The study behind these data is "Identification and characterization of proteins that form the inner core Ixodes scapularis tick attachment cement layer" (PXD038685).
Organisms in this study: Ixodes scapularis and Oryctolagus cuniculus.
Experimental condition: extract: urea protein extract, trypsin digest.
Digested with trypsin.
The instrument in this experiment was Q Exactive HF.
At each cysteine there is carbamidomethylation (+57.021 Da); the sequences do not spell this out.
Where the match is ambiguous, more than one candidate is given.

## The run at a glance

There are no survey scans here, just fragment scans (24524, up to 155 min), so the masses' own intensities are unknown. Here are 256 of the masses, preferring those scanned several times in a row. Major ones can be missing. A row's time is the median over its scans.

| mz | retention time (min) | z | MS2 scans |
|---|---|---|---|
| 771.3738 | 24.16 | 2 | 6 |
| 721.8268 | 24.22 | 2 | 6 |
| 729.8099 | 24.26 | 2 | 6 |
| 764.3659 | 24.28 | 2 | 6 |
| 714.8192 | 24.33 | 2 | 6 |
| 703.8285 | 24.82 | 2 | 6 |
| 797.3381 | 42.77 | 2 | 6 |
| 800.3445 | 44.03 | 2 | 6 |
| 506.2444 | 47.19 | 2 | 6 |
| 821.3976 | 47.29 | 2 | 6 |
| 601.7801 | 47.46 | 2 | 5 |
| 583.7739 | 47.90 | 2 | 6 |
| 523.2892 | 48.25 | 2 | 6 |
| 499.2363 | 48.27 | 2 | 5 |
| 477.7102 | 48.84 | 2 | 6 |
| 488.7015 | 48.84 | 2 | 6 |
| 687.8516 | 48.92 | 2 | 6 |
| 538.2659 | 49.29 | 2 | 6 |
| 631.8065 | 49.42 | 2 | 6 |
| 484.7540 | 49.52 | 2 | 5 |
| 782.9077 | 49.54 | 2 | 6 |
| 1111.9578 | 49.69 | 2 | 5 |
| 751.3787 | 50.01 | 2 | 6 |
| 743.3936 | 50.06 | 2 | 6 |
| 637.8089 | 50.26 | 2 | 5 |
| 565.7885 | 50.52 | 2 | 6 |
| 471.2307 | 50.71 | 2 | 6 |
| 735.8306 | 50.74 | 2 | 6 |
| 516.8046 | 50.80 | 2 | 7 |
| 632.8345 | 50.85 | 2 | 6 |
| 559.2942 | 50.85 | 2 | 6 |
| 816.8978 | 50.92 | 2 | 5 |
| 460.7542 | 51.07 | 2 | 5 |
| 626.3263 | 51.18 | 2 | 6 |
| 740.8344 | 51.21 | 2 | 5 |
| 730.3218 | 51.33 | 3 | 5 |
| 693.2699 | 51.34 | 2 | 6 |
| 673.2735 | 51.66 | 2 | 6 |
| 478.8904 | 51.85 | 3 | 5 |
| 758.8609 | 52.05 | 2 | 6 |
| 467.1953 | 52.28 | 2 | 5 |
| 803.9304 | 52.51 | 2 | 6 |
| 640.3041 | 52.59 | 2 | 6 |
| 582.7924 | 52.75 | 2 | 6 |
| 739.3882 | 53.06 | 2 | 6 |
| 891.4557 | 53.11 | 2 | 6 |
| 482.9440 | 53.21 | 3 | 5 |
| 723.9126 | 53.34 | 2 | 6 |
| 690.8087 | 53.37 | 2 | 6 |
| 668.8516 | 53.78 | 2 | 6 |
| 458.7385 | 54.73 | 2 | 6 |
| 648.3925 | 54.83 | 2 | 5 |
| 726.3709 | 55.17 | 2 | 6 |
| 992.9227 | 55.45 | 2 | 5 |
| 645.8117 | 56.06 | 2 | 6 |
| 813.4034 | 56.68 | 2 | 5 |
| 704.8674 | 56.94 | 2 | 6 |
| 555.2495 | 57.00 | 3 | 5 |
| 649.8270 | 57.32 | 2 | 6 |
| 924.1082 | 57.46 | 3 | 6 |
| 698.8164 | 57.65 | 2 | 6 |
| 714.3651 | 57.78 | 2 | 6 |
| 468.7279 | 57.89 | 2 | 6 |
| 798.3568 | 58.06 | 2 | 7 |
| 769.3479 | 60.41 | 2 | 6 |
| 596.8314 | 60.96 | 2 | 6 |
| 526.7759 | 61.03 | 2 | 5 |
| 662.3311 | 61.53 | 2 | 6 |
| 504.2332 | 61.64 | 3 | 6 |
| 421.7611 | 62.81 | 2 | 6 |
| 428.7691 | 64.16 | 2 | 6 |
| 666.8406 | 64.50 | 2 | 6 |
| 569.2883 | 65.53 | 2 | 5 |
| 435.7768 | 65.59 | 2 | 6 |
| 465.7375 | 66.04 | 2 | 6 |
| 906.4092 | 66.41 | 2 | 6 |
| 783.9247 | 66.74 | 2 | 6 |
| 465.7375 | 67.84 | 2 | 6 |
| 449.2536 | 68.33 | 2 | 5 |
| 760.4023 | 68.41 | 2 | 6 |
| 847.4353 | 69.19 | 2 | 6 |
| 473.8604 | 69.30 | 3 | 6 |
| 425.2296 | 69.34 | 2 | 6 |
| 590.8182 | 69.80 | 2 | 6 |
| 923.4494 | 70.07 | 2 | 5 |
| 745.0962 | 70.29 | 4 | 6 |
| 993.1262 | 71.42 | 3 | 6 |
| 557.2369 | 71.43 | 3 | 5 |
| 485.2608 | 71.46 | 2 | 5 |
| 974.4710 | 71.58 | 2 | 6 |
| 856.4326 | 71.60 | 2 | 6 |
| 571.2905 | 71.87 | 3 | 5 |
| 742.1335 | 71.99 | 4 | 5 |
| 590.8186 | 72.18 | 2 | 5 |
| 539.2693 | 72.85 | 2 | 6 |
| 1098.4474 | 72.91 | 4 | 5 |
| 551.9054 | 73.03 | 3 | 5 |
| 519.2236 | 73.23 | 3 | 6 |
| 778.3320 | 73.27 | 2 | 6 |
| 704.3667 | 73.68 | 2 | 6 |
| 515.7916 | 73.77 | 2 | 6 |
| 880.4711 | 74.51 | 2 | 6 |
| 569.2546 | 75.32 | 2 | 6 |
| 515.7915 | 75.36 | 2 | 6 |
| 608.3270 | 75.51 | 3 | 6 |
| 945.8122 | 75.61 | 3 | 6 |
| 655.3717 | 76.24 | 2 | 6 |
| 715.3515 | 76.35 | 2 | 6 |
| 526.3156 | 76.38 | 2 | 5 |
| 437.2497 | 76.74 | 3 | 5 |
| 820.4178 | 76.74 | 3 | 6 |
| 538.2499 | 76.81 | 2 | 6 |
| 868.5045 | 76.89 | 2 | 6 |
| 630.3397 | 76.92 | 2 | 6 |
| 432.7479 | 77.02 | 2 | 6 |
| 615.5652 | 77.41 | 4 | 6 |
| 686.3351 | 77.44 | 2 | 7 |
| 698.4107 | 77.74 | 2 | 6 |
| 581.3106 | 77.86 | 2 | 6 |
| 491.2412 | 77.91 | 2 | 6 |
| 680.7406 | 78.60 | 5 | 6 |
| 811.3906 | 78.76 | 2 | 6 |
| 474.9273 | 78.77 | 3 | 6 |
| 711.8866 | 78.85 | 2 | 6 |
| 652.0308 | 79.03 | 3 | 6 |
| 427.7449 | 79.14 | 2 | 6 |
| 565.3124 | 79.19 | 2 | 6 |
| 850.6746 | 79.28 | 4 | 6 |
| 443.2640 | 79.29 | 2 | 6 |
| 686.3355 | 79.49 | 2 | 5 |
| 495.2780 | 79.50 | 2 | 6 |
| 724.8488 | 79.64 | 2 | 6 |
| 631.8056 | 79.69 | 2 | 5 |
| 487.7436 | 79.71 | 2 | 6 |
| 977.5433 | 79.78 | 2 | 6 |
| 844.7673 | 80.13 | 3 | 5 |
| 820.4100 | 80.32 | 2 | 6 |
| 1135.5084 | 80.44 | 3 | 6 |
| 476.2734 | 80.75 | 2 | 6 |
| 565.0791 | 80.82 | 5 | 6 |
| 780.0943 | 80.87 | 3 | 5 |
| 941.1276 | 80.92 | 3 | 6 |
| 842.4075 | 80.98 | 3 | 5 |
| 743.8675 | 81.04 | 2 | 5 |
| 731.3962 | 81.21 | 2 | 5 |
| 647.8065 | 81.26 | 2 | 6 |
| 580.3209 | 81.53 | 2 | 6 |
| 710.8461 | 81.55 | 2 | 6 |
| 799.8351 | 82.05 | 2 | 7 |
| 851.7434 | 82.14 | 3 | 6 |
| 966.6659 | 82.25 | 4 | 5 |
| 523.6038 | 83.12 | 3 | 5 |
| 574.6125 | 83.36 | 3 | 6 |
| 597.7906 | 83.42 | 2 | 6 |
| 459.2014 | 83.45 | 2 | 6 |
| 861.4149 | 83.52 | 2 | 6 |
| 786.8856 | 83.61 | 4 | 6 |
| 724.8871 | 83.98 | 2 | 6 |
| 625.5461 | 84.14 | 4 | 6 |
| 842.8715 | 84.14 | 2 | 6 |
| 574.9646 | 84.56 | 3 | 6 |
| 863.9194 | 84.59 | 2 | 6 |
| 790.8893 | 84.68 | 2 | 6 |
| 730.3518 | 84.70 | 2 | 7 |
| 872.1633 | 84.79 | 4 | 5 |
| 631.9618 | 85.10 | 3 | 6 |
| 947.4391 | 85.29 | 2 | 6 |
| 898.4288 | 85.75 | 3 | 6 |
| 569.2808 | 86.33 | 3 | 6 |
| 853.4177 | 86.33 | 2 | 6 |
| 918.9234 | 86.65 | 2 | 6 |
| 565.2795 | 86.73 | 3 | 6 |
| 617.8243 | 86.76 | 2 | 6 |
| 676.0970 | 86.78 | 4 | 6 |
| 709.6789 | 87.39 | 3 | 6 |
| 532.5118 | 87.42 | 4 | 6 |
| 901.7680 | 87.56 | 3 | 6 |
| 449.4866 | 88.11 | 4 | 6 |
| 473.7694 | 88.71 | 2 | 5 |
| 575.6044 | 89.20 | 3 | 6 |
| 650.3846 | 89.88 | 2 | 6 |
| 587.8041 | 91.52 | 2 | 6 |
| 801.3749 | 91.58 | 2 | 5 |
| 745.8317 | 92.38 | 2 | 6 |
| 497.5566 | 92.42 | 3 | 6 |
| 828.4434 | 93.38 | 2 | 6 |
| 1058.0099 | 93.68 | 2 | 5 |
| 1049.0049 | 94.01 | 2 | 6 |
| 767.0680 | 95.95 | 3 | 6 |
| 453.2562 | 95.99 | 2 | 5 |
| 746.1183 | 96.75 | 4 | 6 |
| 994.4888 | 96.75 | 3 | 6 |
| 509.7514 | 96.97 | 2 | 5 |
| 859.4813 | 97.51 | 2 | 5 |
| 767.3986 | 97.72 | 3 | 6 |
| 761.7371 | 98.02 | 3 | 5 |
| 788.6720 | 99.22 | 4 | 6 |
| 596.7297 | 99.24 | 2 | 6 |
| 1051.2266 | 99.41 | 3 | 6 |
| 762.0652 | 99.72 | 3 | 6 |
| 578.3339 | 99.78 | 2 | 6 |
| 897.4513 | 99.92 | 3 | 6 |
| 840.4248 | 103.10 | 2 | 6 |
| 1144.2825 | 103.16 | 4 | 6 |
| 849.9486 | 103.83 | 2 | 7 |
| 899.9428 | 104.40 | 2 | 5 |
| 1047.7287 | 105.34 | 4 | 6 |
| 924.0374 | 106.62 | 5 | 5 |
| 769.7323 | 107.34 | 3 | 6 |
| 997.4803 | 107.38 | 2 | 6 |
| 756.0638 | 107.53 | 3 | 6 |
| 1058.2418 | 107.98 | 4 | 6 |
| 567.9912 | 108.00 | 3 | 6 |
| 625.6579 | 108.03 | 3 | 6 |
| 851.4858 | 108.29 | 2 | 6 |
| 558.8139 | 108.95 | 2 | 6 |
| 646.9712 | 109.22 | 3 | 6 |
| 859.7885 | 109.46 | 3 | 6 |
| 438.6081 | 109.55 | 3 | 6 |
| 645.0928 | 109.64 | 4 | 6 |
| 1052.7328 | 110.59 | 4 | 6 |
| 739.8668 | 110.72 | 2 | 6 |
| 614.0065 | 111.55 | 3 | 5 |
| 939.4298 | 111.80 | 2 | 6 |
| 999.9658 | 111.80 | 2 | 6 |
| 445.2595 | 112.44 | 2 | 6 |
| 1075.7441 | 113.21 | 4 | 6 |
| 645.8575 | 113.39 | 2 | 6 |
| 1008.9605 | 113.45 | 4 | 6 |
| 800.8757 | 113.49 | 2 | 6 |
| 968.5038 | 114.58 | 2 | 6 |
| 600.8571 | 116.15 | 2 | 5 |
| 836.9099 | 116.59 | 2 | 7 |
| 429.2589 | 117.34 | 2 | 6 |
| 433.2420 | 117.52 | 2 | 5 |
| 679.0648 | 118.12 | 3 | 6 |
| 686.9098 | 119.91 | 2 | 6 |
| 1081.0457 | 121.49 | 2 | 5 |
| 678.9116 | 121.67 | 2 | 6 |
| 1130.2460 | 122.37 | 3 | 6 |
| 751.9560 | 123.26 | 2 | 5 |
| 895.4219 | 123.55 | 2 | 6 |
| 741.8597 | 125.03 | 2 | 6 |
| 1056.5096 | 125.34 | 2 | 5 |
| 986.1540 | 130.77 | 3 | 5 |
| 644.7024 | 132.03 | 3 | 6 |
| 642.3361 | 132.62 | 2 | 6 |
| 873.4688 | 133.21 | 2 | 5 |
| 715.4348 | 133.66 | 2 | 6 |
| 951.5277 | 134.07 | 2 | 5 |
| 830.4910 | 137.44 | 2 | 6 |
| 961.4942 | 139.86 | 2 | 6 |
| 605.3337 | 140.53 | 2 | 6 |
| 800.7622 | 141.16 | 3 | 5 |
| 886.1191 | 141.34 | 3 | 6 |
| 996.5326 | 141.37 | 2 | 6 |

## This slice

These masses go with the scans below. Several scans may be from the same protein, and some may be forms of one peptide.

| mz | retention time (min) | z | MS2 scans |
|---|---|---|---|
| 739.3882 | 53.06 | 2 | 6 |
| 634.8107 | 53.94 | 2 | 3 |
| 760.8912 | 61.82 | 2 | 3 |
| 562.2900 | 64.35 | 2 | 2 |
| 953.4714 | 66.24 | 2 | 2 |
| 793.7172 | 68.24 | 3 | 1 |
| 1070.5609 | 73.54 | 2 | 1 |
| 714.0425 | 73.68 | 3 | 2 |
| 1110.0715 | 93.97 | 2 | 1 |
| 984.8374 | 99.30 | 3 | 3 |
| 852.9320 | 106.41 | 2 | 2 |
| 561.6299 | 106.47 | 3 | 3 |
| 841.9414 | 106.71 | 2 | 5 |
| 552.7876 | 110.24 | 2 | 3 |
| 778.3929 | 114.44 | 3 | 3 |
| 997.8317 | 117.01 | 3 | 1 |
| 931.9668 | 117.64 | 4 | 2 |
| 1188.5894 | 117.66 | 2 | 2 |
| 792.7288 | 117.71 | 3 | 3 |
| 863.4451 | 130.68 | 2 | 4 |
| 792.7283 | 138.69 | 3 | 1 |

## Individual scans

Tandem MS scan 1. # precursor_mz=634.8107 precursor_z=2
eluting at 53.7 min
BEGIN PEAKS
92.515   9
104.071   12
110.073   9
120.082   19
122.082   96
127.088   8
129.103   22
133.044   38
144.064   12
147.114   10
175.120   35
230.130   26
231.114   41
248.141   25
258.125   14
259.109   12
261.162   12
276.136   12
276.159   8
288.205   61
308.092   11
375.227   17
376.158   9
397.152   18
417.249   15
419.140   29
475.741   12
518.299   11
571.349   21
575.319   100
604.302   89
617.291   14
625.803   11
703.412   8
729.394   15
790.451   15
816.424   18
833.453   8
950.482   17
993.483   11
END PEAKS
Peak labels: y1 +R = 175.120 | y2 +I = 288.205 | y3 +E = 417.249 | y4 +T = 518.299 | y5 +G = 575.319 | y7 +SK(+43.01) = 833.453 | y8 +C = 993.483 | b2 +QF = 276.136 | y6-17 = 729.394 | y7-17 = 816.424 | b2-18 = 258.125 | b2-17 = 259.109 | b3-17 = 419.140 | a2 = 248.141 | parent-18^2 = 625.803 | F immonium = 120.082 | C(cam) immonium = 133.044
Peptide: QFCSK(+43.01)GTEIR (80%)
Protein: Putative salivary protein (8037993, Q4PN05), if the peptide is right

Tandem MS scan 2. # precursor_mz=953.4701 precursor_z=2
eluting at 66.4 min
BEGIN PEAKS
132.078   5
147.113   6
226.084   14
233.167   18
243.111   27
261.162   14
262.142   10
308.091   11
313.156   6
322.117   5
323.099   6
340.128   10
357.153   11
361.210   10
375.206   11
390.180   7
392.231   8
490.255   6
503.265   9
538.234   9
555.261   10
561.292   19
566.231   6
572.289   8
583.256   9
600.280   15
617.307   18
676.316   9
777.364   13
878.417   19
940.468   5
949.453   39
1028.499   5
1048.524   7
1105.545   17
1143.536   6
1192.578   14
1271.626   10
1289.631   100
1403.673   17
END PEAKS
Peak labels: y1 +K = 147.113 | y2 +D = 262.142 | y3 +V = 361.210 | y4 +E = 490.255 | y5 +A = 561.292 | y6 +D = 676.316 | y7 +T = 777.364 | y8 +T = 878.417 | y9 +A = 949.453 | y10 +V = 1048.524 | y11 +G = 1105.545 | y12 +S = 1192.578 | y13 +P = 1289.631 | y14 +N = 1403.673 | b2 +LF = 261.162 | b3 +N = 375.206 | b4 +Q = 503.265 | b5 +N = 617.307 | y13-18 = 1271.626 | b5-17 = 600.280 | a2 = 233.167 | internal NQ = 243.111 | internal NQN = 357.153 | internal FNQ = 390.180
Peptide: LFNQNPSGVATTDAEVDK (99%)
Protein: Putative salivary protein (8037993, Q4PN05)

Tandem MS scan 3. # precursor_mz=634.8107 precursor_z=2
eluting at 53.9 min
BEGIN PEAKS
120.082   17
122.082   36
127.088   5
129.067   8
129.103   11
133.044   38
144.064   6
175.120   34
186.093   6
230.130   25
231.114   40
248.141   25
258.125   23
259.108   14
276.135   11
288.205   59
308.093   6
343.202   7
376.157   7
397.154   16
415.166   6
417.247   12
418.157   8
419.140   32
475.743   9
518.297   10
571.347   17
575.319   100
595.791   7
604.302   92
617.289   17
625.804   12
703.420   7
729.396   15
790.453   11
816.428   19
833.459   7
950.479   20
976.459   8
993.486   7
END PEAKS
Peak labels: y1 +R = 175.120 | y2 +I = 288.205 | y3 +E = 417.247 | y4 +T = 518.297 | y5 +G = 575.319 | y7 +SK(+43.01) = 833.459 | y8 +C = 993.486 | b2 +QF = 276.135 | y6-17 = 729.396 | y7-17 = 816.428 | y8-17 = 976.459 | b2-18 = 258.125 | b2-17 = 259.108 | b3-18 = 418.157 | b3-17 = 419.140 | a2 = 248.141 | parent-18^2 = 625.804 | F immonium = 120.082 | C(cam) immonium = 133.044
Peptide: QFCSK(+43.01)GTEIR (85%)
Protein: Putative salivary protein (8037993, Q4PN05)

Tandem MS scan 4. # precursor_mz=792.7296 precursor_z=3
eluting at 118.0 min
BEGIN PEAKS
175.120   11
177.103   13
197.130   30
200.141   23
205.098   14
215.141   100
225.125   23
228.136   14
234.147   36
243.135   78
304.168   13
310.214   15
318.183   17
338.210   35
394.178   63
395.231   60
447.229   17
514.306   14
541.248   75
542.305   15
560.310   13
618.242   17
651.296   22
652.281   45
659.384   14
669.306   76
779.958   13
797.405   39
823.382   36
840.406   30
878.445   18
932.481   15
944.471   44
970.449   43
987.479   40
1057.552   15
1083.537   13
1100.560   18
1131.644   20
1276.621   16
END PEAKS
Peak labels: y2 +SK = 234.147 | y3 +C = 394.178 | y4 +F = 541.248 | y5 +Q = 669.306 | y6 +K(+43.01) = 840.406 | y7 +F = 987.479 | y8 +L = 1100.560 | b2 +EL = 243.135 | b5 +IGF = 560.310 | b6 +V = 659.384 | b9 +SEG = 932.481 | b12 +SQE = 1276.621 | y5-18 = 651.296 | y5-17 = 652.281 | y6-17 = 823.382 | y7-17 = 970.449 | y8-17 = 1083.537 | b2-18 = 225.125 | b3-18 = 338.210 | b4-18 = 395.231 | b5-18 = 542.305 | a2 = 215.141 | internal GF-28 = 177.103 | internal GF = 205.098 | internal GFV = 304.168 | internal IGF = 318.183
Peptide: ELIGFVSEGSQELFK(+43.01)QFCSK (90%)
Protein: Putative salivary protein (8037993, Q4PN05)

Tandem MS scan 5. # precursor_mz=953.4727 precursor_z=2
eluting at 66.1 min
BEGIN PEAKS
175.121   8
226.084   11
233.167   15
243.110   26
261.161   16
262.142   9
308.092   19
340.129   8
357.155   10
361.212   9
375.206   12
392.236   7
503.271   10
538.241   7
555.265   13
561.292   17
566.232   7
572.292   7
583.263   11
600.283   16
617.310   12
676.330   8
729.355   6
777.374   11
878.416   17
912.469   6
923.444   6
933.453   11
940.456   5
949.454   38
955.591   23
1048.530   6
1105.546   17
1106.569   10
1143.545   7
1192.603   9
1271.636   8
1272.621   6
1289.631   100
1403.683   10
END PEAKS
Same precursor as scan 2 and at about the same time. Recurring here: that scan's y6, y7, y8, y9, y10, y11, y13 and y14.
Peak labels: y2 +DK = 262.142 | y3 +V = 361.212 | y5 +AE = 561.292 | y6 +D = 676.330 | y7 +T = 777.374 | y8 +T = 878.416 | y9 +A = 949.454 | y10 +V = 1048.530 | y11 +G = 1105.546 | y13 +PS = 1289.631 | y14 +N = 1403.683 | b2 +LF = 261.161 | b3 +N = 375.206 | b4 +Q = 503.271 | b5 +N = 617.310 | y13-18 = 1271.636 | y13-17 = 1272.621 | b5-17 = 600.283 | b9-17 = 940.456 | a2 = 233.167 | internal NQ = 243.110 | internal NQN = 357.155
Peptide: LFNQNPSGVATTDAEVDK (99%)
Protein: Putative salivary protein (8037993, Q4PN05)

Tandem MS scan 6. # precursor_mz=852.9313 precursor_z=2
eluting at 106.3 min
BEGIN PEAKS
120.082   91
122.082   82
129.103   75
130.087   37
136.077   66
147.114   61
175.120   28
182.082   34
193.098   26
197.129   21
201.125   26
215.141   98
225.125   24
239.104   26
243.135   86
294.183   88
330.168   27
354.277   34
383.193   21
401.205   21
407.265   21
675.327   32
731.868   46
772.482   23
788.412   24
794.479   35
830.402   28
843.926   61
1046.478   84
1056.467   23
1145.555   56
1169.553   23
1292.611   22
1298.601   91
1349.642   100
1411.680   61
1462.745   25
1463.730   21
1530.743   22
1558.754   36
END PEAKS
Peak labels: y1 +K = 147.114 | y2 +F = 294.183 | y3 +L = 407.265 | y9 = 1046.478 | y10 +V = 1145.555 | y11 +F = 1292.611 | y12 +G = 1349.642 | y12^2 = 675.327 | y13 +I = 1462.745 | y13^2 = 731.868 | y14^2 +L = 788.412 | b2 +EL = 243.135 | b11 = 1169.553 | b12 +E = 1298.601 | b13 +L = 1411.680 | b14 +F = 1558.754 | y1-18 = 129.103 | y1-17 = 130.087 | b2-18 = 225.125 | a2 = 215.141 | parent-18^2 = 843.926 | F immonium = 120.082
Peptide: ELIGFVSEGSQELFK, carrying a sodium ion in place of a proton (+21.982 Da) at an undetermined site (90%)
Protein: Putative salivary protein (8037993, Q4PN05)

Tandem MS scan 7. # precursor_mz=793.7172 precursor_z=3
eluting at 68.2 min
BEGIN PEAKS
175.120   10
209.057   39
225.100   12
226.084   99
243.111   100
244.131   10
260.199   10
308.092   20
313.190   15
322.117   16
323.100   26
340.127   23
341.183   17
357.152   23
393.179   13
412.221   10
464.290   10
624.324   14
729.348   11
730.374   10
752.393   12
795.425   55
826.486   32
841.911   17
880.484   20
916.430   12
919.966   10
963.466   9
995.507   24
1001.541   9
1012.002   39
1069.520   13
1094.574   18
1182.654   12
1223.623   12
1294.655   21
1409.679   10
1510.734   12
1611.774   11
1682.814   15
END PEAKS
Peak labels: y2 +LK = 260.199 | y4 +GF = 464.290 | y5 +C = 624.324 | y7 +KQ = 880.484 | y8 +D = 995.507 | y9 +V = 1094.574 | y10 +E = 1223.623 | y11 +A = 1294.655 | y12 +D = 1409.679 | y13 +T = 1510.734 | y14 +T = 1611.774 | y15 +A = 1682.814 | y15^2 = 841.911 | y17^2 +GV = 919.966 | y18^2 +S = 963.466 | y19^2 +P = 1012.002 | b2 +NQ = 243.111 | b3 +N = 357.152 | b2-18 = 225.100 | b2-17 = 226.084 | b3-17 = 340.127 | internal DK = 244.131 | internal PSGV = 341.183 | internal PSGVA = 412.221
Peptide: NQNPSGVATTDAEVDKQCGFLK (99%)
Protein: Putative salivary protein (8037993, Q4PN05)

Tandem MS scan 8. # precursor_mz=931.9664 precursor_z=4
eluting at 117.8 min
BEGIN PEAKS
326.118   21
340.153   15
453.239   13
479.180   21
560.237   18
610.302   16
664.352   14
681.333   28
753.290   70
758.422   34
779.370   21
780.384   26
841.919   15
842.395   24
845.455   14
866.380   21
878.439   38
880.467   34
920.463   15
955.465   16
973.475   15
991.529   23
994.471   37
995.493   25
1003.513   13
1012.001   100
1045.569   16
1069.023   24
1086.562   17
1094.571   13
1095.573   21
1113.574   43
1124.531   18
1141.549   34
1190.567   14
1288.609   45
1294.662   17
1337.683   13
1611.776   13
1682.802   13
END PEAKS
Compared with scan 7, the neutral mass is about 1345.71 Da heavier. The peaks in common include that scan's y7, y8, y9, y11, y14, y15, y15^2 and y19^2.
Peak labels: y7 = 880.467 | y8 +D = 995.493 | y9 +V = 1094.571 | y11 +AE = 1294.662 | y14 +TTD = 1611.776 | y15 +A = 1682.802 | y15^2 = 841.919 | y19^2 = 1012.001 | y20^2 +N = 1069.023 | b9 = 973.475 | b10 +L = 1086.562 | y21-17^2 = 1124.531 | b3-18 = 340.153 | b4-18 = 453.239 | b9-18 = 955.465
Peptide: ELDLCAASLLLFNQNPSGVATTDAEVDKQCGFLK (90%)
Protein: Putative salivary protein (8037993, Q4PN05)

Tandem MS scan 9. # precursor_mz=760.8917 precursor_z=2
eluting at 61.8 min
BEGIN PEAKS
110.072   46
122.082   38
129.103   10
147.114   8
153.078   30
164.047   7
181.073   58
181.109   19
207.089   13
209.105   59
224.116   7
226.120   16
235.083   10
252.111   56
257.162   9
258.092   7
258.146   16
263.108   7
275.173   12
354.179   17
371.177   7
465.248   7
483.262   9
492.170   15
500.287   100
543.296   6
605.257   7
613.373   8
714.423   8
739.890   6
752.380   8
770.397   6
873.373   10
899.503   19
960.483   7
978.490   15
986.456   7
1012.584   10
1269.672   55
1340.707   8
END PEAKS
Peak labels: y1 +K = 147.114 | y2 +Q = 275.173 | y4 +PQ = 500.287 | y5 +L = 613.373 | y6 +T = 714.423 | y8 +GQ = 899.503 | y9 +L = 1012.584 | y11 +PC = 1269.672 | y12 +A = 1340.707 | b1 +(+43.01)-H = 181.073 | b2 +A = 252.111 | y1-18 = 129.103 | y2-18 = 257.162 | y2-17 = 258.146 | y4-17 = 483.262 | a1 = 153.078 | a2 = 224.116 | parent-17^2 = 752.380 | internal PQ = 226.120 | internal PC = 258.092 | internal PQQ = 354.179 | internal PCL = 371.177 | H immonium = 110.072
Peptide: (+43.01)-HAPCLGQTLPQQK (90%)
Protein: Putative salivary protein (8037993, Q4PN05)

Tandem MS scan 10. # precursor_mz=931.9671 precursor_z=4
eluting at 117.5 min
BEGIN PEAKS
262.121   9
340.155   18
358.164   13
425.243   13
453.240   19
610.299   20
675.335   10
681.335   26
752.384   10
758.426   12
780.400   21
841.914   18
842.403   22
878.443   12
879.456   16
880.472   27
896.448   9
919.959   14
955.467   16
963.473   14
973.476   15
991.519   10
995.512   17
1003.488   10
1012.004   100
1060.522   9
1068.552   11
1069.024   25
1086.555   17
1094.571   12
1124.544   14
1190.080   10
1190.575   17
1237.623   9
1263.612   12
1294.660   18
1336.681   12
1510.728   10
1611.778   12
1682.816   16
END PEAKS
The same precursor as scan 8 and at about the same time. Shared peaks include scan 8's y8, y9, y11, y14, y15, y15^2, y19^2 and y20^2.
Peak labels: y6 = 752.384 | y7 +K = 880.472 | y8 +D = 995.512 | y9 +V = 1094.571 | y11 +AE = 1294.660 | y13 +TD = 1510.728 | y14 +T = 1611.778 | y15 +A = 1682.816 | y15^2 = 841.914 | y17^2 +GV = 919.959 | y18^2 +S = 963.473 | y19^2 +P = 1012.004 | y20^2 +N = 1069.024 | y22^2 +NQ = 1190.080 | y23^2 +F = 1263.612 | b3 +ELD = 358.164 | b9 = 973.476 | b10 +L = 1086.555 | y19-17^2 = 1003.488 | y20-17^2 = 1060.522 | y21-17^2 = 1124.544 | b3-18 = 340.155 | b4-18 = 453.240 | b9-18 = 955.467 | b10-18 = 1068.552 | internal FN = 262.121 | y22^2+i = 1190.575
Peptide: ELDLCAASLLLFNQNPSGVATTDAEVDKQCGFLK (99%)
Protein: Putative salivary protein (8037993, Q4PN05)

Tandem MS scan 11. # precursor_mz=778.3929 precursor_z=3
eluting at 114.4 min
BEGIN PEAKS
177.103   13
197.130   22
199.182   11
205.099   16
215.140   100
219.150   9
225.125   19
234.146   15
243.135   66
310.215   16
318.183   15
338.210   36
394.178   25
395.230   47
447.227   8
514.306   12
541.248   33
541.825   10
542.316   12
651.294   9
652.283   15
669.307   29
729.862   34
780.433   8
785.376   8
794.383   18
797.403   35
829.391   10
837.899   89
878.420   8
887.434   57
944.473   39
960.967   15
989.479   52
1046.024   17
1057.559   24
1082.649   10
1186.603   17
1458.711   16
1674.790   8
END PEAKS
Against scan 4, the neutral mass is about 43.01 Da lighter. Shared peaks include that scan's b2, y2, y3, y4 and y5. Moved by the same mass: that scan's y6 to 797.403, y7 to 944.473, y8 to 1057.559.
Peak labels: y2 +SK = 234.146 | y3 +C = 394.178 | y4 +F = 541.248 | y5 +Q = 669.307 | y6 +K = 797.403 | y7 +F = 944.473 | y8 +L = 1057.559 | y9 +E = 1186.603 | y12 +GSQ = 1458.711 | y12^2 = 729.862 | y13^2 +E = 794.383 | y14 +S = 1674.790 | y14^2 = 837.899 | y15^2 +V = 887.434 | y16^2 +F = 960.967 | y17^2 +G = 989.479 | y18^2 +I = 1046.024 | b2 +EL = 243.135 | y5-18 = 651.294 | y5-17 = 652.283 | y13-18^2 = 785.376 | y14-17^2 = 829.391 | y15-18^2 = 878.420 | b2-18 = 225.125 | b3-18 = 338.210 | b4-18 = 395.230 | a2 = 215.140 | internal GF-28 = 177.103 | internal GF = 205.099 | internal IGF = 318.183
Peptide: ELIGFVSEGSQELFKQFCSK (99%)
Protein: Putative salivary protein (8037993, Q4PN05)

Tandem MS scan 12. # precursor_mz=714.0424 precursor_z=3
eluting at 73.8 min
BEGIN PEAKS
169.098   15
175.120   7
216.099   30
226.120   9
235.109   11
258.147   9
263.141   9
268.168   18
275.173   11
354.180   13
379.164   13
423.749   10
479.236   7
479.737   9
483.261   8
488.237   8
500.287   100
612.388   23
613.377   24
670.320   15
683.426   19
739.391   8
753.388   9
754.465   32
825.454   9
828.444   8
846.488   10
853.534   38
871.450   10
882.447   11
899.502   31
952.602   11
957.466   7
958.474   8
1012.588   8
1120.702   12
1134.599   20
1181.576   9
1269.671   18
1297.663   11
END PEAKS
Peak labels: nothing assigned
Peptide: no reliable match

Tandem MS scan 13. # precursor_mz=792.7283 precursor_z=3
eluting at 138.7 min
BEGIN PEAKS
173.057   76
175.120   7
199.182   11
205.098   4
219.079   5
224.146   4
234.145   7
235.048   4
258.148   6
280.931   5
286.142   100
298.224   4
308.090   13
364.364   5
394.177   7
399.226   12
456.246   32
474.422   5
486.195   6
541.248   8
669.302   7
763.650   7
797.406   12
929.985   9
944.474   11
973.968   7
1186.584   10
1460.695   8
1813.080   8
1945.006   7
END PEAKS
Same precursor as scan 4, but 21 min later. A modification may sit on another residue here, which would move the fragments between the two sites. The peaks in common include scan 4's y2, y3, y4 and y5.
Peak labels: y2 +SK = 234.145 | y3 +C = 394.177 | y4 +F = 541.248 | y5 +Q = 669.302 | y6 +K = 797.406 | y7 +F = 944.474 | y9 +EL = 1186.584 | b1 +(+43.01)-E = 173.057 | b2 +L = 286.142 | b3 +I = 399.226 | b4 +G = 456.246 | a2 = 258.148 | internal GF = 205.098
Peptide: (+43.01)-ELIGFVSEGSQELFKQFCSK (90%)
Protein: Putative salivary protein (8037993, Q4PN05)

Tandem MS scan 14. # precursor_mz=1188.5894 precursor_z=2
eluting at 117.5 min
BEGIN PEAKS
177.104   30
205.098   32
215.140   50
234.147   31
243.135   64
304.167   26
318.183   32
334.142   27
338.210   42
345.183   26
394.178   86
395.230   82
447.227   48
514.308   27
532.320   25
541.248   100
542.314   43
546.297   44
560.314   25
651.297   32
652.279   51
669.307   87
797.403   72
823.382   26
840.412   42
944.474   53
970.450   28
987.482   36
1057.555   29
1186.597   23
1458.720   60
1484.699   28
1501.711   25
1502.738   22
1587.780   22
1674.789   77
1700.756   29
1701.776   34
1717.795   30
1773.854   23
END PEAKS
The same neutral mass and time as scan 4, whose b2, b5, y2, y3, y4, y5, y6 and y7 recur. So it is probably the same peptide, although on its own this scan gives no match.
Peak labels: nothing assigned
Peptide: no reliable match

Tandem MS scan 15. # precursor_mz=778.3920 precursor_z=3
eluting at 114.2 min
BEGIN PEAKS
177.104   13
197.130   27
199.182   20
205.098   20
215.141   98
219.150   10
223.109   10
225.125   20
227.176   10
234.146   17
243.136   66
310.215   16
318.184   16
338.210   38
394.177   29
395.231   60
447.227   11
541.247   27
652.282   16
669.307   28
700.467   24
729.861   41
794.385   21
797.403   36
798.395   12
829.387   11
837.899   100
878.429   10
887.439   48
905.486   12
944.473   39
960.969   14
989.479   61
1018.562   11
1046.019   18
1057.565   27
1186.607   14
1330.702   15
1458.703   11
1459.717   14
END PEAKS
Same precursor as scan 11 and at about the same time. Shared peaks include that scan's y12, y12^2, y13^2, y14^2, y15^2, y16^2, y17^2 and y18^2.
Peak labels: y2 +SK = 234.146 | y3 +C = 394.177 | y4 +F = 541.247 | y5 +Q = 669.307 | y6 +K = 797.403 | y7 +F = 944.473 | y8 +L = 1057.565 | y9 +E = 1186.607 | y12 +GSQ = 1458.703 | y12^2 = 729.861 | y13^2 +E = 794.385 | y14^2 +S = 837.899 | y15^2 +V = 887.439 | y16^2 +F = 960.969 | y17^2 +G = 989.479 | y18^2 +I = 1046.019 | b2 +EL = 243.136 | y5-17 = 652.282 | y14-17^2 = 829.387 | y15-18^2 = 878.429 | b2-18 = 225.125 | b3-18 = 338.210 | b4-18 = 395.231 | a2 = 215.141 | internal GF-28 = 177.104 | internal LI-28 = 199.182 | internal GF = 205.098 | internal LI = 227.176 | internal IGF = 318.184 | y12+i = 1459.717
Peptide: ELIGFVSEGSQELFKQFCSK (99%)
Protein: Putative salivary protein (8037993, Q4PN05)

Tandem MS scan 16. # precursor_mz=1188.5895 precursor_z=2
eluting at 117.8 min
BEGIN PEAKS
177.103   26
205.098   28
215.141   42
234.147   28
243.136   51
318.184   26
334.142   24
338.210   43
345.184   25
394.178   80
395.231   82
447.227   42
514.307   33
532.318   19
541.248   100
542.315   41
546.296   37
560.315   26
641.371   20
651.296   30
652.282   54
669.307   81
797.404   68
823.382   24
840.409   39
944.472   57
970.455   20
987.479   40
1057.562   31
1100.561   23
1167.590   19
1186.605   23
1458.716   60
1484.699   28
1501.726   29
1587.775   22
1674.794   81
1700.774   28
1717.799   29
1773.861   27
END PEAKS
Same neutral mass and time as scan 4, whose b5, y2, y3, y4, y5, y6, y7 and y8 are here too. So it is probably the same peptide, though this scan can't settle it alone.
Peak labels: nothing assigned
Peptide: unknown

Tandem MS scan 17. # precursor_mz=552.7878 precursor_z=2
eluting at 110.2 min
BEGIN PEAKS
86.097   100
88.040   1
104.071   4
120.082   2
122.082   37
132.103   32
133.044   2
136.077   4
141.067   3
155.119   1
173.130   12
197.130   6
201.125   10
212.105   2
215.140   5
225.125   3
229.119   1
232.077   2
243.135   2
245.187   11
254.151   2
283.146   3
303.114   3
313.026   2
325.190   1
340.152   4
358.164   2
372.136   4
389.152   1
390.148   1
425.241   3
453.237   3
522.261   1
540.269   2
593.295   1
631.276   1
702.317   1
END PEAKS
Peak labels: y1 +L = 132.103 | y2 +L = 245.187 | b2 +EL = 243.135 | b3 +D = 358.164 | b5 +LC = 631.276 | b6 +A = 702.317 | b2-18 = 225.125 | b3-18 = 340.152 | b4-18 = 453.237 | a2 = 215.140 | internal SL-28 = 173.130 | internal SL = 201.125 | internal LD = 229.119 | internal CA = 232.077 | internal CAA = 303.114 | internal DLC = 389.152 | internal CAAS = 390.148 | L/I immonium = 86.097 | D immonium = 88.040 | C(cam) immonium = 133.044
Peptide: ELDLCAASLL (99%)
Protein: Putative salivary protein (8037993, Q4PN05)

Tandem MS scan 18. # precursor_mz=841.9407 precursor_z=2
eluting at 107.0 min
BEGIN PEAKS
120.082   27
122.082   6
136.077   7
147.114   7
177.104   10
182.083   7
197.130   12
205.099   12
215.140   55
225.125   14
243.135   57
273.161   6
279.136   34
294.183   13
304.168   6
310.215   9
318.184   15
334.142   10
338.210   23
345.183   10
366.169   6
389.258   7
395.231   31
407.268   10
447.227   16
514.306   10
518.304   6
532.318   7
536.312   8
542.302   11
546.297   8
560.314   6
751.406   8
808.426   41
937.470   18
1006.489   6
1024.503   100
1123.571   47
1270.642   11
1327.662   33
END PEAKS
Against scan 6, the neutral mass is about 21.98 Da lighter. The peaks in common include that scan's b2, y1, y2 and y3. Moved by the same mass: scan 6's y9 to 1024.503, y10 to 1123.571, y11 to 1270.642, y12 to 1327.662.
Peak labels: y1 +K = 147.114 | y2 +F = 294.183 | y3 +L = 407.268 | y4 +E = 536.312 | y6 +SQ = 751.406 | y7 +G = 808.426 | y8 +E = 937.470 | y9 +S = 1024.503 | y10 +V = 1123.571 | y11 +F = 1270.642 | y12 +G = 1327.662 | b2 +EL = 243.135 | b5 +IGF = 560.314 | y3-18 = 389.258 | y4-18 = 518.304 | y9-18 = 1006.489 | b2-18 = 225.125 | b3-18 = 338.210 | b4-18 = 395.231 | b5-18 = 542.302 | a2 = 215.140 | a5 = 532.318 | internal GF-28 = 177.104 | internal GF = 205.099 | internal GFV = 304.168 | internal IGF = 318.184 | F immonium = 120.082
Peptide: ELIGFVSEGSQELFK (99%)
Protein: Putative salivary protein (8037993, Q4PN05)

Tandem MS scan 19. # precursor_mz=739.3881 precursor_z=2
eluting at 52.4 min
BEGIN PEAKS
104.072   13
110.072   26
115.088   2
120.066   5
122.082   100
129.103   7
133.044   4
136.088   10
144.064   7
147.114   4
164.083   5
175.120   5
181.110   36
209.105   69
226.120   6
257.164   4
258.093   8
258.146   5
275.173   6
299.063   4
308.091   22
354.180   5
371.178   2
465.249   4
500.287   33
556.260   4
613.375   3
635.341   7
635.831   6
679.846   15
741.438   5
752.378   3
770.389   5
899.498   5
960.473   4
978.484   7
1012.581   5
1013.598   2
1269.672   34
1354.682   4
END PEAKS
Compared with scan 9, this peptide measures about 43.01 Da lighter. Shared peaks include that scan's y1, y2, y4, y5, y8, y9 and y11. Moved by the same mass: scan 9's b2 to 209.105.
Peak labels: y1 +K = 147.114 | y2 +Q = 275.173 | y4 +PQ = 500.287 | y5 +L = 613.375 | y8 +GQT = 899.498 | y9 +L = 1012.581 | y11 +PC = 1269.672 | y11^2 = 635.341 | b2 +HA = 209.105 | b9 = 978.484 | y1-18 = 129.103 | y2-18 = 257.164 | y2-17 = 258.146 | b9-18 = 960.473 | a2 = 181.110 | internal PQ = 226.120 | internal PC = 258.093 | internal PQQ = 354.180 | internal PCL = 371.178 | internal PCLGQ = 556.260 | H immonium = 110.072 | C(cam) immonium = 133.044
Peptide: HAPCLGQTLPQQK (99%)
Protein: Putative salivary protein (8037993, Q4PN05)

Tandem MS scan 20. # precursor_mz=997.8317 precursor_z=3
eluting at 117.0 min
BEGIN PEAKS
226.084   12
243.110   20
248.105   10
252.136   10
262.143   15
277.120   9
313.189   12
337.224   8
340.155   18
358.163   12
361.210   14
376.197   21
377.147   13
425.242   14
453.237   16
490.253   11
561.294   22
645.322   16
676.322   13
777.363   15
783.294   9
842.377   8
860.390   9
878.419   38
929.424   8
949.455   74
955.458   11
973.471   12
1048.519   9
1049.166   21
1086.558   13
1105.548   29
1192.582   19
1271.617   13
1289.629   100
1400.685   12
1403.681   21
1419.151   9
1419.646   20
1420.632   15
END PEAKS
Against scan 8, the neutral mass is about 733.36 Da lighter. The peaks in common include that scan's b9 and b10. Shifted by that mass, divided by the ion's charge: scan 8's y9 to 361.210 (y3 here), y11 to 561.294 (y5 here), y14 to 878.419 (y8 here), y15 to 949.455 (y9 here), y19^2 to 645.322 (y13^2 here).
Peak labels: y2 +DK = 262.143 | y3 +V = 361.210 | y4 +E = 490.253 | y5 +A = 561.294 | y6 +D = 676.322 | y7 +T = 777.363 | y8 +T = 878.419 | y9 +A = 949.455 | y10 +V = 1048.519 | y11 +G = 1105.548 | y12 +S = 1192.582 | y13 +P = 1289.629 | y13^2 = 645.322 | y14 +N = 1403.681 | b3 +ELD = 358.163 | b8 = 860.390 | b9 +L = 973.471 | b10 +L = 1086.558 | y13-18 = 1271.617 | b3-18 = 340.155 | b4-18 = 453.237 | b8-18 = 842.377 | b9-18 = 955.458 | internal NQ = 243.110
Peptide: ELDLCAASLLLFNQNPSGVATTDAEVDK (99%)
Protein: Putative salivary protein (8037993, Q4PN05)

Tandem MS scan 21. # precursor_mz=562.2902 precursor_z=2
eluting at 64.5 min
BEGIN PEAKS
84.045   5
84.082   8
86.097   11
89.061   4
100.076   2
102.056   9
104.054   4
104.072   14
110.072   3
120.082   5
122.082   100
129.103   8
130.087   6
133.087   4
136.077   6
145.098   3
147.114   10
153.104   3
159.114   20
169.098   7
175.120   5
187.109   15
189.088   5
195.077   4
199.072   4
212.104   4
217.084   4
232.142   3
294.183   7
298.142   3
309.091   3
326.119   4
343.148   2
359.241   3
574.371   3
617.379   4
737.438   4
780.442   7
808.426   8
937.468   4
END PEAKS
Against scan 18, this peptide measures about 559.30 Da lighter. Shared peaks include that scan's y1, y2, y7 and y8.
Peak labels: y1 +K = 147.114 | y2 +F = 294.183 | y7 = 808.426 | y8 +E = 937.468 | b2 +VS = 187.109 | y1-18 = 129.103 | y1-17 = 130.087 | b2-18 = 169.098 | b3-18 = 298.142 | a2 = 159.114 | E-18 immonium = 84.045 | K-17 immonium = 84.082 | L/I immonium = 86.097 | E immonium = 102.056 | F immonium = 120.082
Peptide: VSEGSQELFK (85%)
Protein: Putative salivary protein (8037993, Q4PN05)

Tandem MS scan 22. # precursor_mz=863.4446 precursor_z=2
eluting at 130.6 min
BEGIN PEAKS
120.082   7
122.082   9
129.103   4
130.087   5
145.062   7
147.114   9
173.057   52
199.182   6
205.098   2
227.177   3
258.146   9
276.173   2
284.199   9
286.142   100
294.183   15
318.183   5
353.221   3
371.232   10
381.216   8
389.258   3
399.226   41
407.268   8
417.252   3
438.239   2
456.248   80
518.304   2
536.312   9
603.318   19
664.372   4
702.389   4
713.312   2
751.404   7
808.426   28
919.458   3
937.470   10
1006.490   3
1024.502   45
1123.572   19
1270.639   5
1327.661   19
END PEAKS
Against scan 18, this peptide measures about 43.01 Da heavier. The peaks in common include scan 18's y4, y6, y7, y8, y9, y10, y11 and y12. Shifted by that mass: scan 18's b2 to 286.142, b5 to 603.318.
Peak labels: y1 +K = 147.114 | y2 +F = 294.183 | y3 +L = 407.268 | y4 +E = 536.312 | y5 +Q = 664.372 | y6 +S = 751.404 | y7 +G = 808.426 | y8 +E = 937.470 | y9 +S = 1024.502 | y10 +V = 1123.572 | y11 +F = 1270.639 | y12 +G = 1327.661 | b1 +(+43.01)-E = 173.057 | b2 +L = 286.142 | b3 +I = 399.226 | b4 +G = 456.248 | b5 +F = 603.318 | b6 +V = 702.389 | y1-18 = 129.103 | y1-17 = 130.087 | y2-18 = 276.173 | y3-18 = 389.258 | y4-18 = 518.304 | y8-18 = 919.458 | y9-18 = 1006.490 | b3-18 = 381.216 | b4-18 = 438.239 | a1 = 145.062 | a2 = 258.146 | a3 = 371.232 | internal LI-28 = 199.182 | internal GF = 205.098 | internal LI = 227.177 | internal LIG = 284.199 | internal IGF = 318.183 | internal IGFV = 417.252 | F immonium = 120.082
Peptide: (+43.01)-ELIGFVSEGSQELFK (90%)
Protein: Putative salivary protein (8037993, Q4PN05)

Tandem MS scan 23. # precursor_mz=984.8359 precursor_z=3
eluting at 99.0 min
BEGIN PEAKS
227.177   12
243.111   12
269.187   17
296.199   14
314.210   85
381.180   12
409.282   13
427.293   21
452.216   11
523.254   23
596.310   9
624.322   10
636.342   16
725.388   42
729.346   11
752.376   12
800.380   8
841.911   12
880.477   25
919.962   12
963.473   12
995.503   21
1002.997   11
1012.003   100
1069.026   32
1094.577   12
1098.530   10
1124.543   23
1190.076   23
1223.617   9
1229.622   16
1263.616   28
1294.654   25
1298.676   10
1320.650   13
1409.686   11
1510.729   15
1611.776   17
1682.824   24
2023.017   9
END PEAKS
Relative to scan 7, the neutral mass is about 573.36 Da heavier. Recurring here: scan 7's y12, y13, y14, y15, y15^2, y17^2, y18^2 and y19^2.
Peak labels: y5 = 624.322 | y6 +Q = 752.376 | y7 +K = 880.477 | y8 +D = 995.503 | y9 +V = 1094.577 | y10 +E = 1223.617 | y11 +A = 1294.654 | y12 +D = 1409.686 | y13 +T = 1510.729 | y14 +T = 1611.776 | y15 +A = 1682.824 | y15^2 = 841.911 | y17^2 +GV = 919.962 | y18^2 +S = 963.473 | y19 +P = 2023.017 | y19^2 = 1012.003 | y20^2 +N = 1069.026 | y22^2 +NQ = 1190.076 | y23^2 +F = 1263.616 | b3 +SLL = 314.210 | b4 +L = 427.293 | y19-18^2 = 1002.997 | y21-17^2 = 1124.543 | b3-18 = 296.199 | b4-18 = 409.282 | internal LL = 227.177 | internal NQ = 243.111
Peptide: SLLLFNQNPSGVATTDAEVDKQCGFLK (99%)
Protein: Putative salivary protein (8037993, Q4PN05)

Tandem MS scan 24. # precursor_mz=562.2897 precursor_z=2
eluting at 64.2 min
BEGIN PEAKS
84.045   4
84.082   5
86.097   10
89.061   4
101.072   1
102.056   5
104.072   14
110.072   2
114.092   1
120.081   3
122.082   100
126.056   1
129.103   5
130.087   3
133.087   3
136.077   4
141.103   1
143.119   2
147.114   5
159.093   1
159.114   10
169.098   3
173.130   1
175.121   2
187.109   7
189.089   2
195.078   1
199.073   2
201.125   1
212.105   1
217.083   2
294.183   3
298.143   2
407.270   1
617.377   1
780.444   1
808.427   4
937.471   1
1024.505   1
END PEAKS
Same precursor as scan 21 and at about the same time. The peaks in common include scan 21's b2, y1, y2, y7 and y8.
Peak labels: y1 +K = 147.114 | y2 +F = 294.183 | y3 +L = 407.270 | y7 = 808.427 | y8 +E = 937.471 | y9 +S = 1024.505 | b2 +VS = 187.109 | y1-18 = 129.103 | y1-17 = 130.087 | b2-18 = 169.098 | b3-18 = 298.143 | a2 = 159.114 | E-18 immonium = 84.045 | K-17 immonium = 84.082 | L/I immonium = 86.097 | Q immonium = 101.072 | E immonium = 102.056 | F immonium = 120.081
Peptide: VSEGSQELFK (99%)
Protein: Putative salivary protein (8037993, Q4PN05)

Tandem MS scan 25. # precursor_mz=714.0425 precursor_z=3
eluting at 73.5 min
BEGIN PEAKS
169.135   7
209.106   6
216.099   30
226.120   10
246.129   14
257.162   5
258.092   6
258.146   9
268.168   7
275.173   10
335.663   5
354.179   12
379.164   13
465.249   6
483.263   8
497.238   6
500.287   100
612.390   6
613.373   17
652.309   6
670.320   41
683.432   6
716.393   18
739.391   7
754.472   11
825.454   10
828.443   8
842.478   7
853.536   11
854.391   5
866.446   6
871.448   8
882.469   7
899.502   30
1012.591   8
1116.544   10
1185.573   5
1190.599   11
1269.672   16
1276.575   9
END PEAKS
Against scan 9, this peptide measures about 619.34 Da heavier. Shared peaks include that scan's y2, y4, y5, y8, y9 and y11. Shifted by that mass: scan 9's b2 to 871.448 (b7 here).
Peak labels: y2 +QK = 275.173 | y4 +PQ = 500.287 | y5 +L = 613.373 | y7 +QT = 842.478 | y8 +G = 899.502 | y9 +L = 1012.591 | y11 +PC = 1269.672 | y13^2 +HA = 739.391 | b2 +TN = 216.099 | b3 +Y = 379.164 | b7 = 871.448 | y2-18 = 257.162 | y2-17 = 258.146 | y4-17 = 483.263 | y7-17 = 825.454 | y8-17 = 882.469 | internal HA = 209.106 | internal PQ = 226.120 | internal PC = 258.092 | internal PQQ = 354.179
Peptide: TNYLK(+43.01)HAPCLGQTLPQQK (90%)
Protein: Putative salivary protein (8037993, Q4PN05)

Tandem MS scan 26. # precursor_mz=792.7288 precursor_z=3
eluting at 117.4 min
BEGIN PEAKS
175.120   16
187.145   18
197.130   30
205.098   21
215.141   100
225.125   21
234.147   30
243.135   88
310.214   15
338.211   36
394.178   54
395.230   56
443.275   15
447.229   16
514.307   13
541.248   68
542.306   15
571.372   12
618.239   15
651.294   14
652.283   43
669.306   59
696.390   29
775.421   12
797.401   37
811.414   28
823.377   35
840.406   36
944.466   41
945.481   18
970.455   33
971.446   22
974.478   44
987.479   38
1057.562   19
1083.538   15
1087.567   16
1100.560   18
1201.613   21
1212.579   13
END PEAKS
Peak labels: y2 +SK = 234.147 | y3 +C = 394.178 | y4 +F = 541.248 | y5 +Q = 669.306 | y6 +K(+43.01) = 840.406 | y7 +F = 987.479 | y8 +L = 1100.560 | b2 +EL = 243.135 | y5-18 = 651.294 | y5-17 = 652.283 | y6-17 = 823.377 | y7-17 = 970.455 | y8-17 = 1083.538 | y9-17 = 1212.579 | b2-18 = 225.125 | b3-18 = 338.211 | b4-18 = 395.230 | b5-18 = 542.306 | a2 = 215.141 | internal GF = 205.098
Peptide: ELIGFVSEGSQELFK(+43.01)QFCSK (40%)
Protein: Putative salivary protein (8037993, Q4PN05), if the peptide is right

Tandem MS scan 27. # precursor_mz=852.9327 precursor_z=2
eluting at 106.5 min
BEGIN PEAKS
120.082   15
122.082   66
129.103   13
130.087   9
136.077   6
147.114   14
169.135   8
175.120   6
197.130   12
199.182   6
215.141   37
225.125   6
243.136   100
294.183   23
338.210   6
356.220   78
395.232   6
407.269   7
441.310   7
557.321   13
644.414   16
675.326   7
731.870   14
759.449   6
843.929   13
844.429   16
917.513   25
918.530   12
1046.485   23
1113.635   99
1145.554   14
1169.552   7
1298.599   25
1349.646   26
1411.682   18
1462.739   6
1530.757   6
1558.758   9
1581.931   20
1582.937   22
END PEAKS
The same precursor as scan 6 and at about the same time. Recurring here: scan 6's y2, y3, y9, y10, y12, y12^2, y13 and y13^2.
Peak labels: y1 +K = 147.114 | y2 +F = 294.183 | y3 +L = 407.269 | y9 = 1046.485 | y10 +V = 1145.554 | y12 +GF = 1349.646 | y12^2 = 675.326 | y13 +I = 1462.739 | y13^2 = 731.870 | b2 +EL = 243.136 | b3 +I = 356.220 | b11 = 1169.552 | b12 +E = 1298.599 | b13 +L = 1411.682 | b14 +F = 1558.758 | y1-18 = 129.103 | y1-17 = 130.087 | b2-18 = 225.125 | b3-18 = 338.210 | b4-18 = 395.232 | a2 = 215.141 | a14 = 1530.757 | parent-18^2 = 843.929 | F immonium = 120.082 | parent-18^2+i = 844.429
Peptide: ELIGFVSEGSQELFK + a sodium ion in place of a proton (+21.982 Da) (site open) (90%)
Protein: Putative salivary protein (8037993, Q4PN05)

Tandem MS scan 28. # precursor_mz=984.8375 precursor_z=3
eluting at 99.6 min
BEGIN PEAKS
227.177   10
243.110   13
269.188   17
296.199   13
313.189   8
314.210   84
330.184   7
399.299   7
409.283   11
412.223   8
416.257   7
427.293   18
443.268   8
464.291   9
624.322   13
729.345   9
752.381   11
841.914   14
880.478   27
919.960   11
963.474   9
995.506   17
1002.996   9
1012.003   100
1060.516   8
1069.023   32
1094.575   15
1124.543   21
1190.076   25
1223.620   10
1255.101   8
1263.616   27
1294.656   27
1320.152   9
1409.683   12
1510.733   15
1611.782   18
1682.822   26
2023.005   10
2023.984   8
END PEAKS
Same precursor as scan 23. Shared peaks include that scan's y15^2, y17^2, y18^2, y19, y19^2, y20^2, y22^2 and y23^2.
Peak labels: y4 = 464.291 | y5 +C = 624.322 | y6 +Q = 752.381 | y7 +K = 880.478 | y8 +D = 995.506 | y9 +V = 1094.575 | y10 +E = 1223.620 | y11 +A = 1294.656 | y12 +D = 1409.683 | y13 +T = 1510.733 | y14 +T = 1611.782 | y15 +A = 1682.822 | y15^2 = 841.914 | y17^2 +GV = 919.960 | y18^2 +S = 963.474 | y19 +P = 2023.005 | y19^2 = 1012.003 | y20^2 +N = 1069.023 | y22^2 +NQ = 1190.076 | y23^2 +F = 1263.616 | y24^2 +L = 1320.152 | b3 +SLL = 314.210 | b4 +L = 427.293 | y19-18^2 = 1002.996 | y20-17^2 = 1060.516 | y21-17^2 = 1124.543 | y23-17^2 = 1255.101 | b3-18 = 296.199 | b4-18 = 409.283 | a4 = 399.299 | internal LL = 227.177 | internal NQ = 243.110 | internal PSGVA = 412.223
Peptide: SLLLFNQNPSGVATTDAEVDKQCGFLK (99%)
Protein: Putative salivary protein (8037993, Q4PN05)

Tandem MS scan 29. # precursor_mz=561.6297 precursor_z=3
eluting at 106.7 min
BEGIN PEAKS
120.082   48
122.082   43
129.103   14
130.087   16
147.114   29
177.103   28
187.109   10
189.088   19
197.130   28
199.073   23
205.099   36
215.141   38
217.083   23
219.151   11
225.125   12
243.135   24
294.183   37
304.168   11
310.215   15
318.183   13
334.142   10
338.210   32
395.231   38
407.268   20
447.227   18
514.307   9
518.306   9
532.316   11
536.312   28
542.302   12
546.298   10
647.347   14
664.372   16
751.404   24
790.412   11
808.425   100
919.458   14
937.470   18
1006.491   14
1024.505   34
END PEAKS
Same neutral mass as scan 18, in a different charge state and at about the same time. The peaks in common include scan 18's y1, y2, y3, y4, y6, y7, y8 and y9.
Peak labels: y1 +K = 147.114 | y2 +F = 294.183 | y3 +L = 407.268 | y4 +E = 536.312 | y5 +Q = 664.372 | y6 +S = 751.404 | y7 +G = 808.425 | y8 +E = 937.470 | y9 +S = 1024.505 | b2 +EL = 243.135 | y1-18 = 129.103 | y1-17 = 130.087 | y4-18 = 518.306 | y5-17 = 647.347 | y7-18 = 790.412 | y8-18 = 919.458 | y9-18 = 1006.491 | b2-18 = 225.125 | b3-18 = 338.210 | b4-18 = 395.231 | b5-18 = 542.302 | a2 = 215.141 | internal GF-28 = 177.103 | internal VS = 187.109 | internal SE-28 = 189.088 | internal SE-18 = 199.073 | internal GF = 205.099 | internal SE = 217.083 | internal GFV = 304.168 | internal IGF = 318.183 | F immonium = 120.082
Peptide: ELIGFVSEGSQELFK (99%)
Protein: Putative salivary protein (8037993, Q4PN05)

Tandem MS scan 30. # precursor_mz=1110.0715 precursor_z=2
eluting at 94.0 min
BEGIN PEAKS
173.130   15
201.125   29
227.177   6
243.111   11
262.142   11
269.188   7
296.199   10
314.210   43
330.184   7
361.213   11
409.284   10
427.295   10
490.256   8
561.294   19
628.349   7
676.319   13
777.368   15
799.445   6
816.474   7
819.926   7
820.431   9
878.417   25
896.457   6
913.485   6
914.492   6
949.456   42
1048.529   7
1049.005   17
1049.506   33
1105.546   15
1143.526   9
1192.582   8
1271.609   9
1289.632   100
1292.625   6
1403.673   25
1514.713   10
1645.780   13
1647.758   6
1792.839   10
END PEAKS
Compared with scan 5, this peptide measures about 313.20 Da heavier. Shared peaks include that scan's y6, y7, y8, y9, y10, y11, y13 and y14. Shifted by that mass: that scan's b4 to 816.474 (b7 here).
Peak labels: y2 +DK = 262.142 | y3 +V = 361.213 | y4 +E = 490.256 | y5 +A = 561.294 | y6 +D = 676.319 | y7 +T = 777.368 | y8 +T = 878.417 | y9 +A = 949.456 | y10 +V = 1048.529 | y11 +G = 1105.546 | y12 +S = 1192.582 | y13 +P = 1289.632 | y14 +N = 1403.673 | y16 +NQ = 1645.780 | y17 +F = 1792.839 | b2 +SL = 201.125 | b3 +L = 314.210 | b4 +L = 427.295 | b7 +FNQ = 816.474 | y13-18 = 1271.609 | y15-17 = 1514.713 | b3-18 = 296.199 | b4-18 = 409.284 | b7-17 = 799.445 | b8-17 = 913.485 | a2 = 173.130 | internal LL = 227.177 | internal NQ = 243.111 | b8-17+i = 914.492
Peptide: SLLLFNQNPSGVATTDAEVDK (99%)
Protein: Putative salivary protein (8037993, Q4PN05)

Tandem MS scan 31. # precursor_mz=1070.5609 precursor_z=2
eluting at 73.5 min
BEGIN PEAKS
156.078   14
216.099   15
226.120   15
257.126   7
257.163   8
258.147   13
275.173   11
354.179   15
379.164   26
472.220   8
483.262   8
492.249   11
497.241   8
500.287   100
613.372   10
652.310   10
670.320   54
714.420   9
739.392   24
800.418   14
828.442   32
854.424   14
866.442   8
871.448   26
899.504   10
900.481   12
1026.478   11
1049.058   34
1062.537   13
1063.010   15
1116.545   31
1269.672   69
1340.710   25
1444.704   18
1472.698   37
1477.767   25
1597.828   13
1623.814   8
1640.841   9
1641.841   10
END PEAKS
The same neutral mass as scan 25, in a different charge state and at about the same time. The peaks in common include that scan's b3, b7, y2, y4, y5, y8, y11 and y13^2.
Peak labels: y2 +QK = 275.173 | y4 +PQ = 500.287 | y5 +L = 613.372 | y6 +T = 714.420 | y8 +GQ = 899.504 | y11 +PCL = 1269.672 | y12 +A = 1340.710 | y13 +H = 1477.767 | y13^2 = 739.392 | b2 +TN = 216.099 | b3 +Y = 379.164 | b4 +L = 492.249 | b6 +K(+43.01)H = 800.418 | b7 +A = 871.448 | b14 = 1640.841 | y2-18 = 257.163 | y2-17 = 258.147 | y4-17 = 483.262 | b7-17 = 854.424 | b14-17 = 1623.814 | internal PQ = 226.120 | internal QQ = 257.126 | internal PQQ = 354.179 | b14+i = 1641.841
Peptide: TNYLK(+43.01)HAPCLGQTLPQQK (90%)
Protein: Putative salivary protein (8037993, Q4PN05)

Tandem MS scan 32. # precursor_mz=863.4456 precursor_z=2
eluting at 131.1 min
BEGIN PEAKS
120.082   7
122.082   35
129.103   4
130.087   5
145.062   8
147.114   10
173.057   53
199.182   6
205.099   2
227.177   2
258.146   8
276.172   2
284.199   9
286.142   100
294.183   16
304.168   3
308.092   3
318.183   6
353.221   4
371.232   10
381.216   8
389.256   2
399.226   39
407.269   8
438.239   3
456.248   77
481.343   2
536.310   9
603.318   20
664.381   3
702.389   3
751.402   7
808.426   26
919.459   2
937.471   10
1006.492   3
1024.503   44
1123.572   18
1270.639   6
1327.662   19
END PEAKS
Same precursor as scan 22. Shared peaks include scan 22's y4, y6, y7, y8, y9, y10, y11 and y12.
Peak labels: y1 +K = 147.114 | y2 +F = 294.183 | y3 +L = 407.269 | y4 +E = 536.310 | y6 +SQ = 751.402 | y7 +G = 808.426 | y8 +E = 937.471 | y9 +S = 1024.503 | y10 +V = 1123.572 | y11 +F = 1270.639 | y12 +G = 1327.662 | b1 +(+43.01)-E = 173.057 | b2 +L = 286.142 | b3 +I = 399.226 | b4 +G = 456.248 | b5 +F = 603.318 | b6 +V = 702.389 | y1-18 = 129.103 | y1-17 = 130.087 | y2-18 = 276.172 | y3-18 = 389.256 | y8-18 = 919.459 | y9-18 = 1006.492 | b3-18 = 381.216 | b4-18 = 438.239 | a1 = 145.062 | a2 = 258.146 | a3 = 371.232 | internal LI-28 = 199.182 | internal GF = 205.099 | internal LI = 227.177 | internal LIG = 284.199 | internal GFV = 304.168 | internal IGF = 318.183 | F immonium = 120.082
Peptide: (+43.01)-ELIGFVSEGSQELFK (90%)
Protein: Putative salivary protein (8037993, Q4PN05)

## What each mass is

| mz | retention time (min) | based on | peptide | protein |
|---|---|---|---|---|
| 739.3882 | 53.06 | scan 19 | HAPCLGQTLPQQK | Putative salivary protein (Q4PN05) |
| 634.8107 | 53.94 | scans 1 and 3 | QFCSK(+43.01)GTEIR | Putative salivary protein (Q4PN05) |
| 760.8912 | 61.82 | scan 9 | (+43.01)-HAPCLGQTLPQQK | Putative salivary protein (Q4PN05) |
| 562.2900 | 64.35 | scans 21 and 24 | VSEGSQELFK | Putative salivary protein (Q4PN05) |
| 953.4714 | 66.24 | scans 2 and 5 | LFNQNPSGVATTDAEVDK | Putative salivary protein (Q4PN05) |
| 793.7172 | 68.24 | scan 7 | NQNPSGVATTDAEVDKQCGFLK | Putative salivary protein (Q4PN05) |
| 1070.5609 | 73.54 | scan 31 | TNYLK(+43.01)HAPCLGQTLPQQK | Putative salivary protein (Q4PN05) |
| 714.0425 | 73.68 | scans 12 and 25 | TNYLK(+43.01)HAPCLGQTLPQQK | Putative salivary protein (Q4PN05) |
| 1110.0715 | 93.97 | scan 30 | SLLLFNQNPSGVATTDAEVDK | Putative salivary protein (Q4PN05) |
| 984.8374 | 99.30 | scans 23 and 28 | SLLLFNQNPSGVATTDAEVDKQCGFLK | Putative salivary protein (Q4PN05) |
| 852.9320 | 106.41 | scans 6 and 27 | ELIGFVSEGSQELFK with a sodium ion in place of a proton (+21.982 Da); the site is not settled | Putative salivary protein (Q4PN05) |
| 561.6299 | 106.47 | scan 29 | ELIGFVSEGSQELFK | Putative salivary protein (Q4PN05) |
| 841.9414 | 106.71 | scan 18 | ELIGFVSEGSQELFK | Putative salivary protein (Q4PN05) |
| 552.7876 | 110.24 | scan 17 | ELDLCAASLL | Putative salivary protein (Q4PN05) |
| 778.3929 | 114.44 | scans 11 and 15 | ELIGFVSEGSQELFKQFCSK | Putative salivary protein (Q4PN05) |
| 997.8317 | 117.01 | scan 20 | ELDLCAASLLLFNQNPSGVATTDAEVDK | Putative salivary protein (Q4PN05) |
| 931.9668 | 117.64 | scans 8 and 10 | ELDLCAASLLLFNQNPSGVATTDAEVDKQCGFLK | Putative salivary protein (Q4PN05) |
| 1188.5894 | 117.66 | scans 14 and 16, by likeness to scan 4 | ELIGFVSEGSQELFK(+43.01)QFCSK | Putative salivary protein (Q4PN05) |
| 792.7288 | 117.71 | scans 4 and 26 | ELIGFVSEGSQELFK(+43.01)QFCSK | Putative salivary protein (Q4PN05) |
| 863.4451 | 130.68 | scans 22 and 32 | (+43.01)-ELIGFVSEGSQELFK | Putative salivary protein (Q4PN05) |
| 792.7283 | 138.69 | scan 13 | (+43.01)-ELIGFVSEGSQELFKQFCSK | Putative salivary protein (Q4PN05) |

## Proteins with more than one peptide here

- Scans 2, 3, 4, 5, 6, 7, 8, 9, 10, 11, 13, 15, 17, 18, 19, 20, 21, 22, 23, 24, 25, 27, 28, 29, 30, 31 and 32: 13 peptides of Putative salivary protein (8037993, Q4PN05). These scans cover residues 27-60 and 80-122 of its 229 residues. Scans 1 and 26 may belong here too.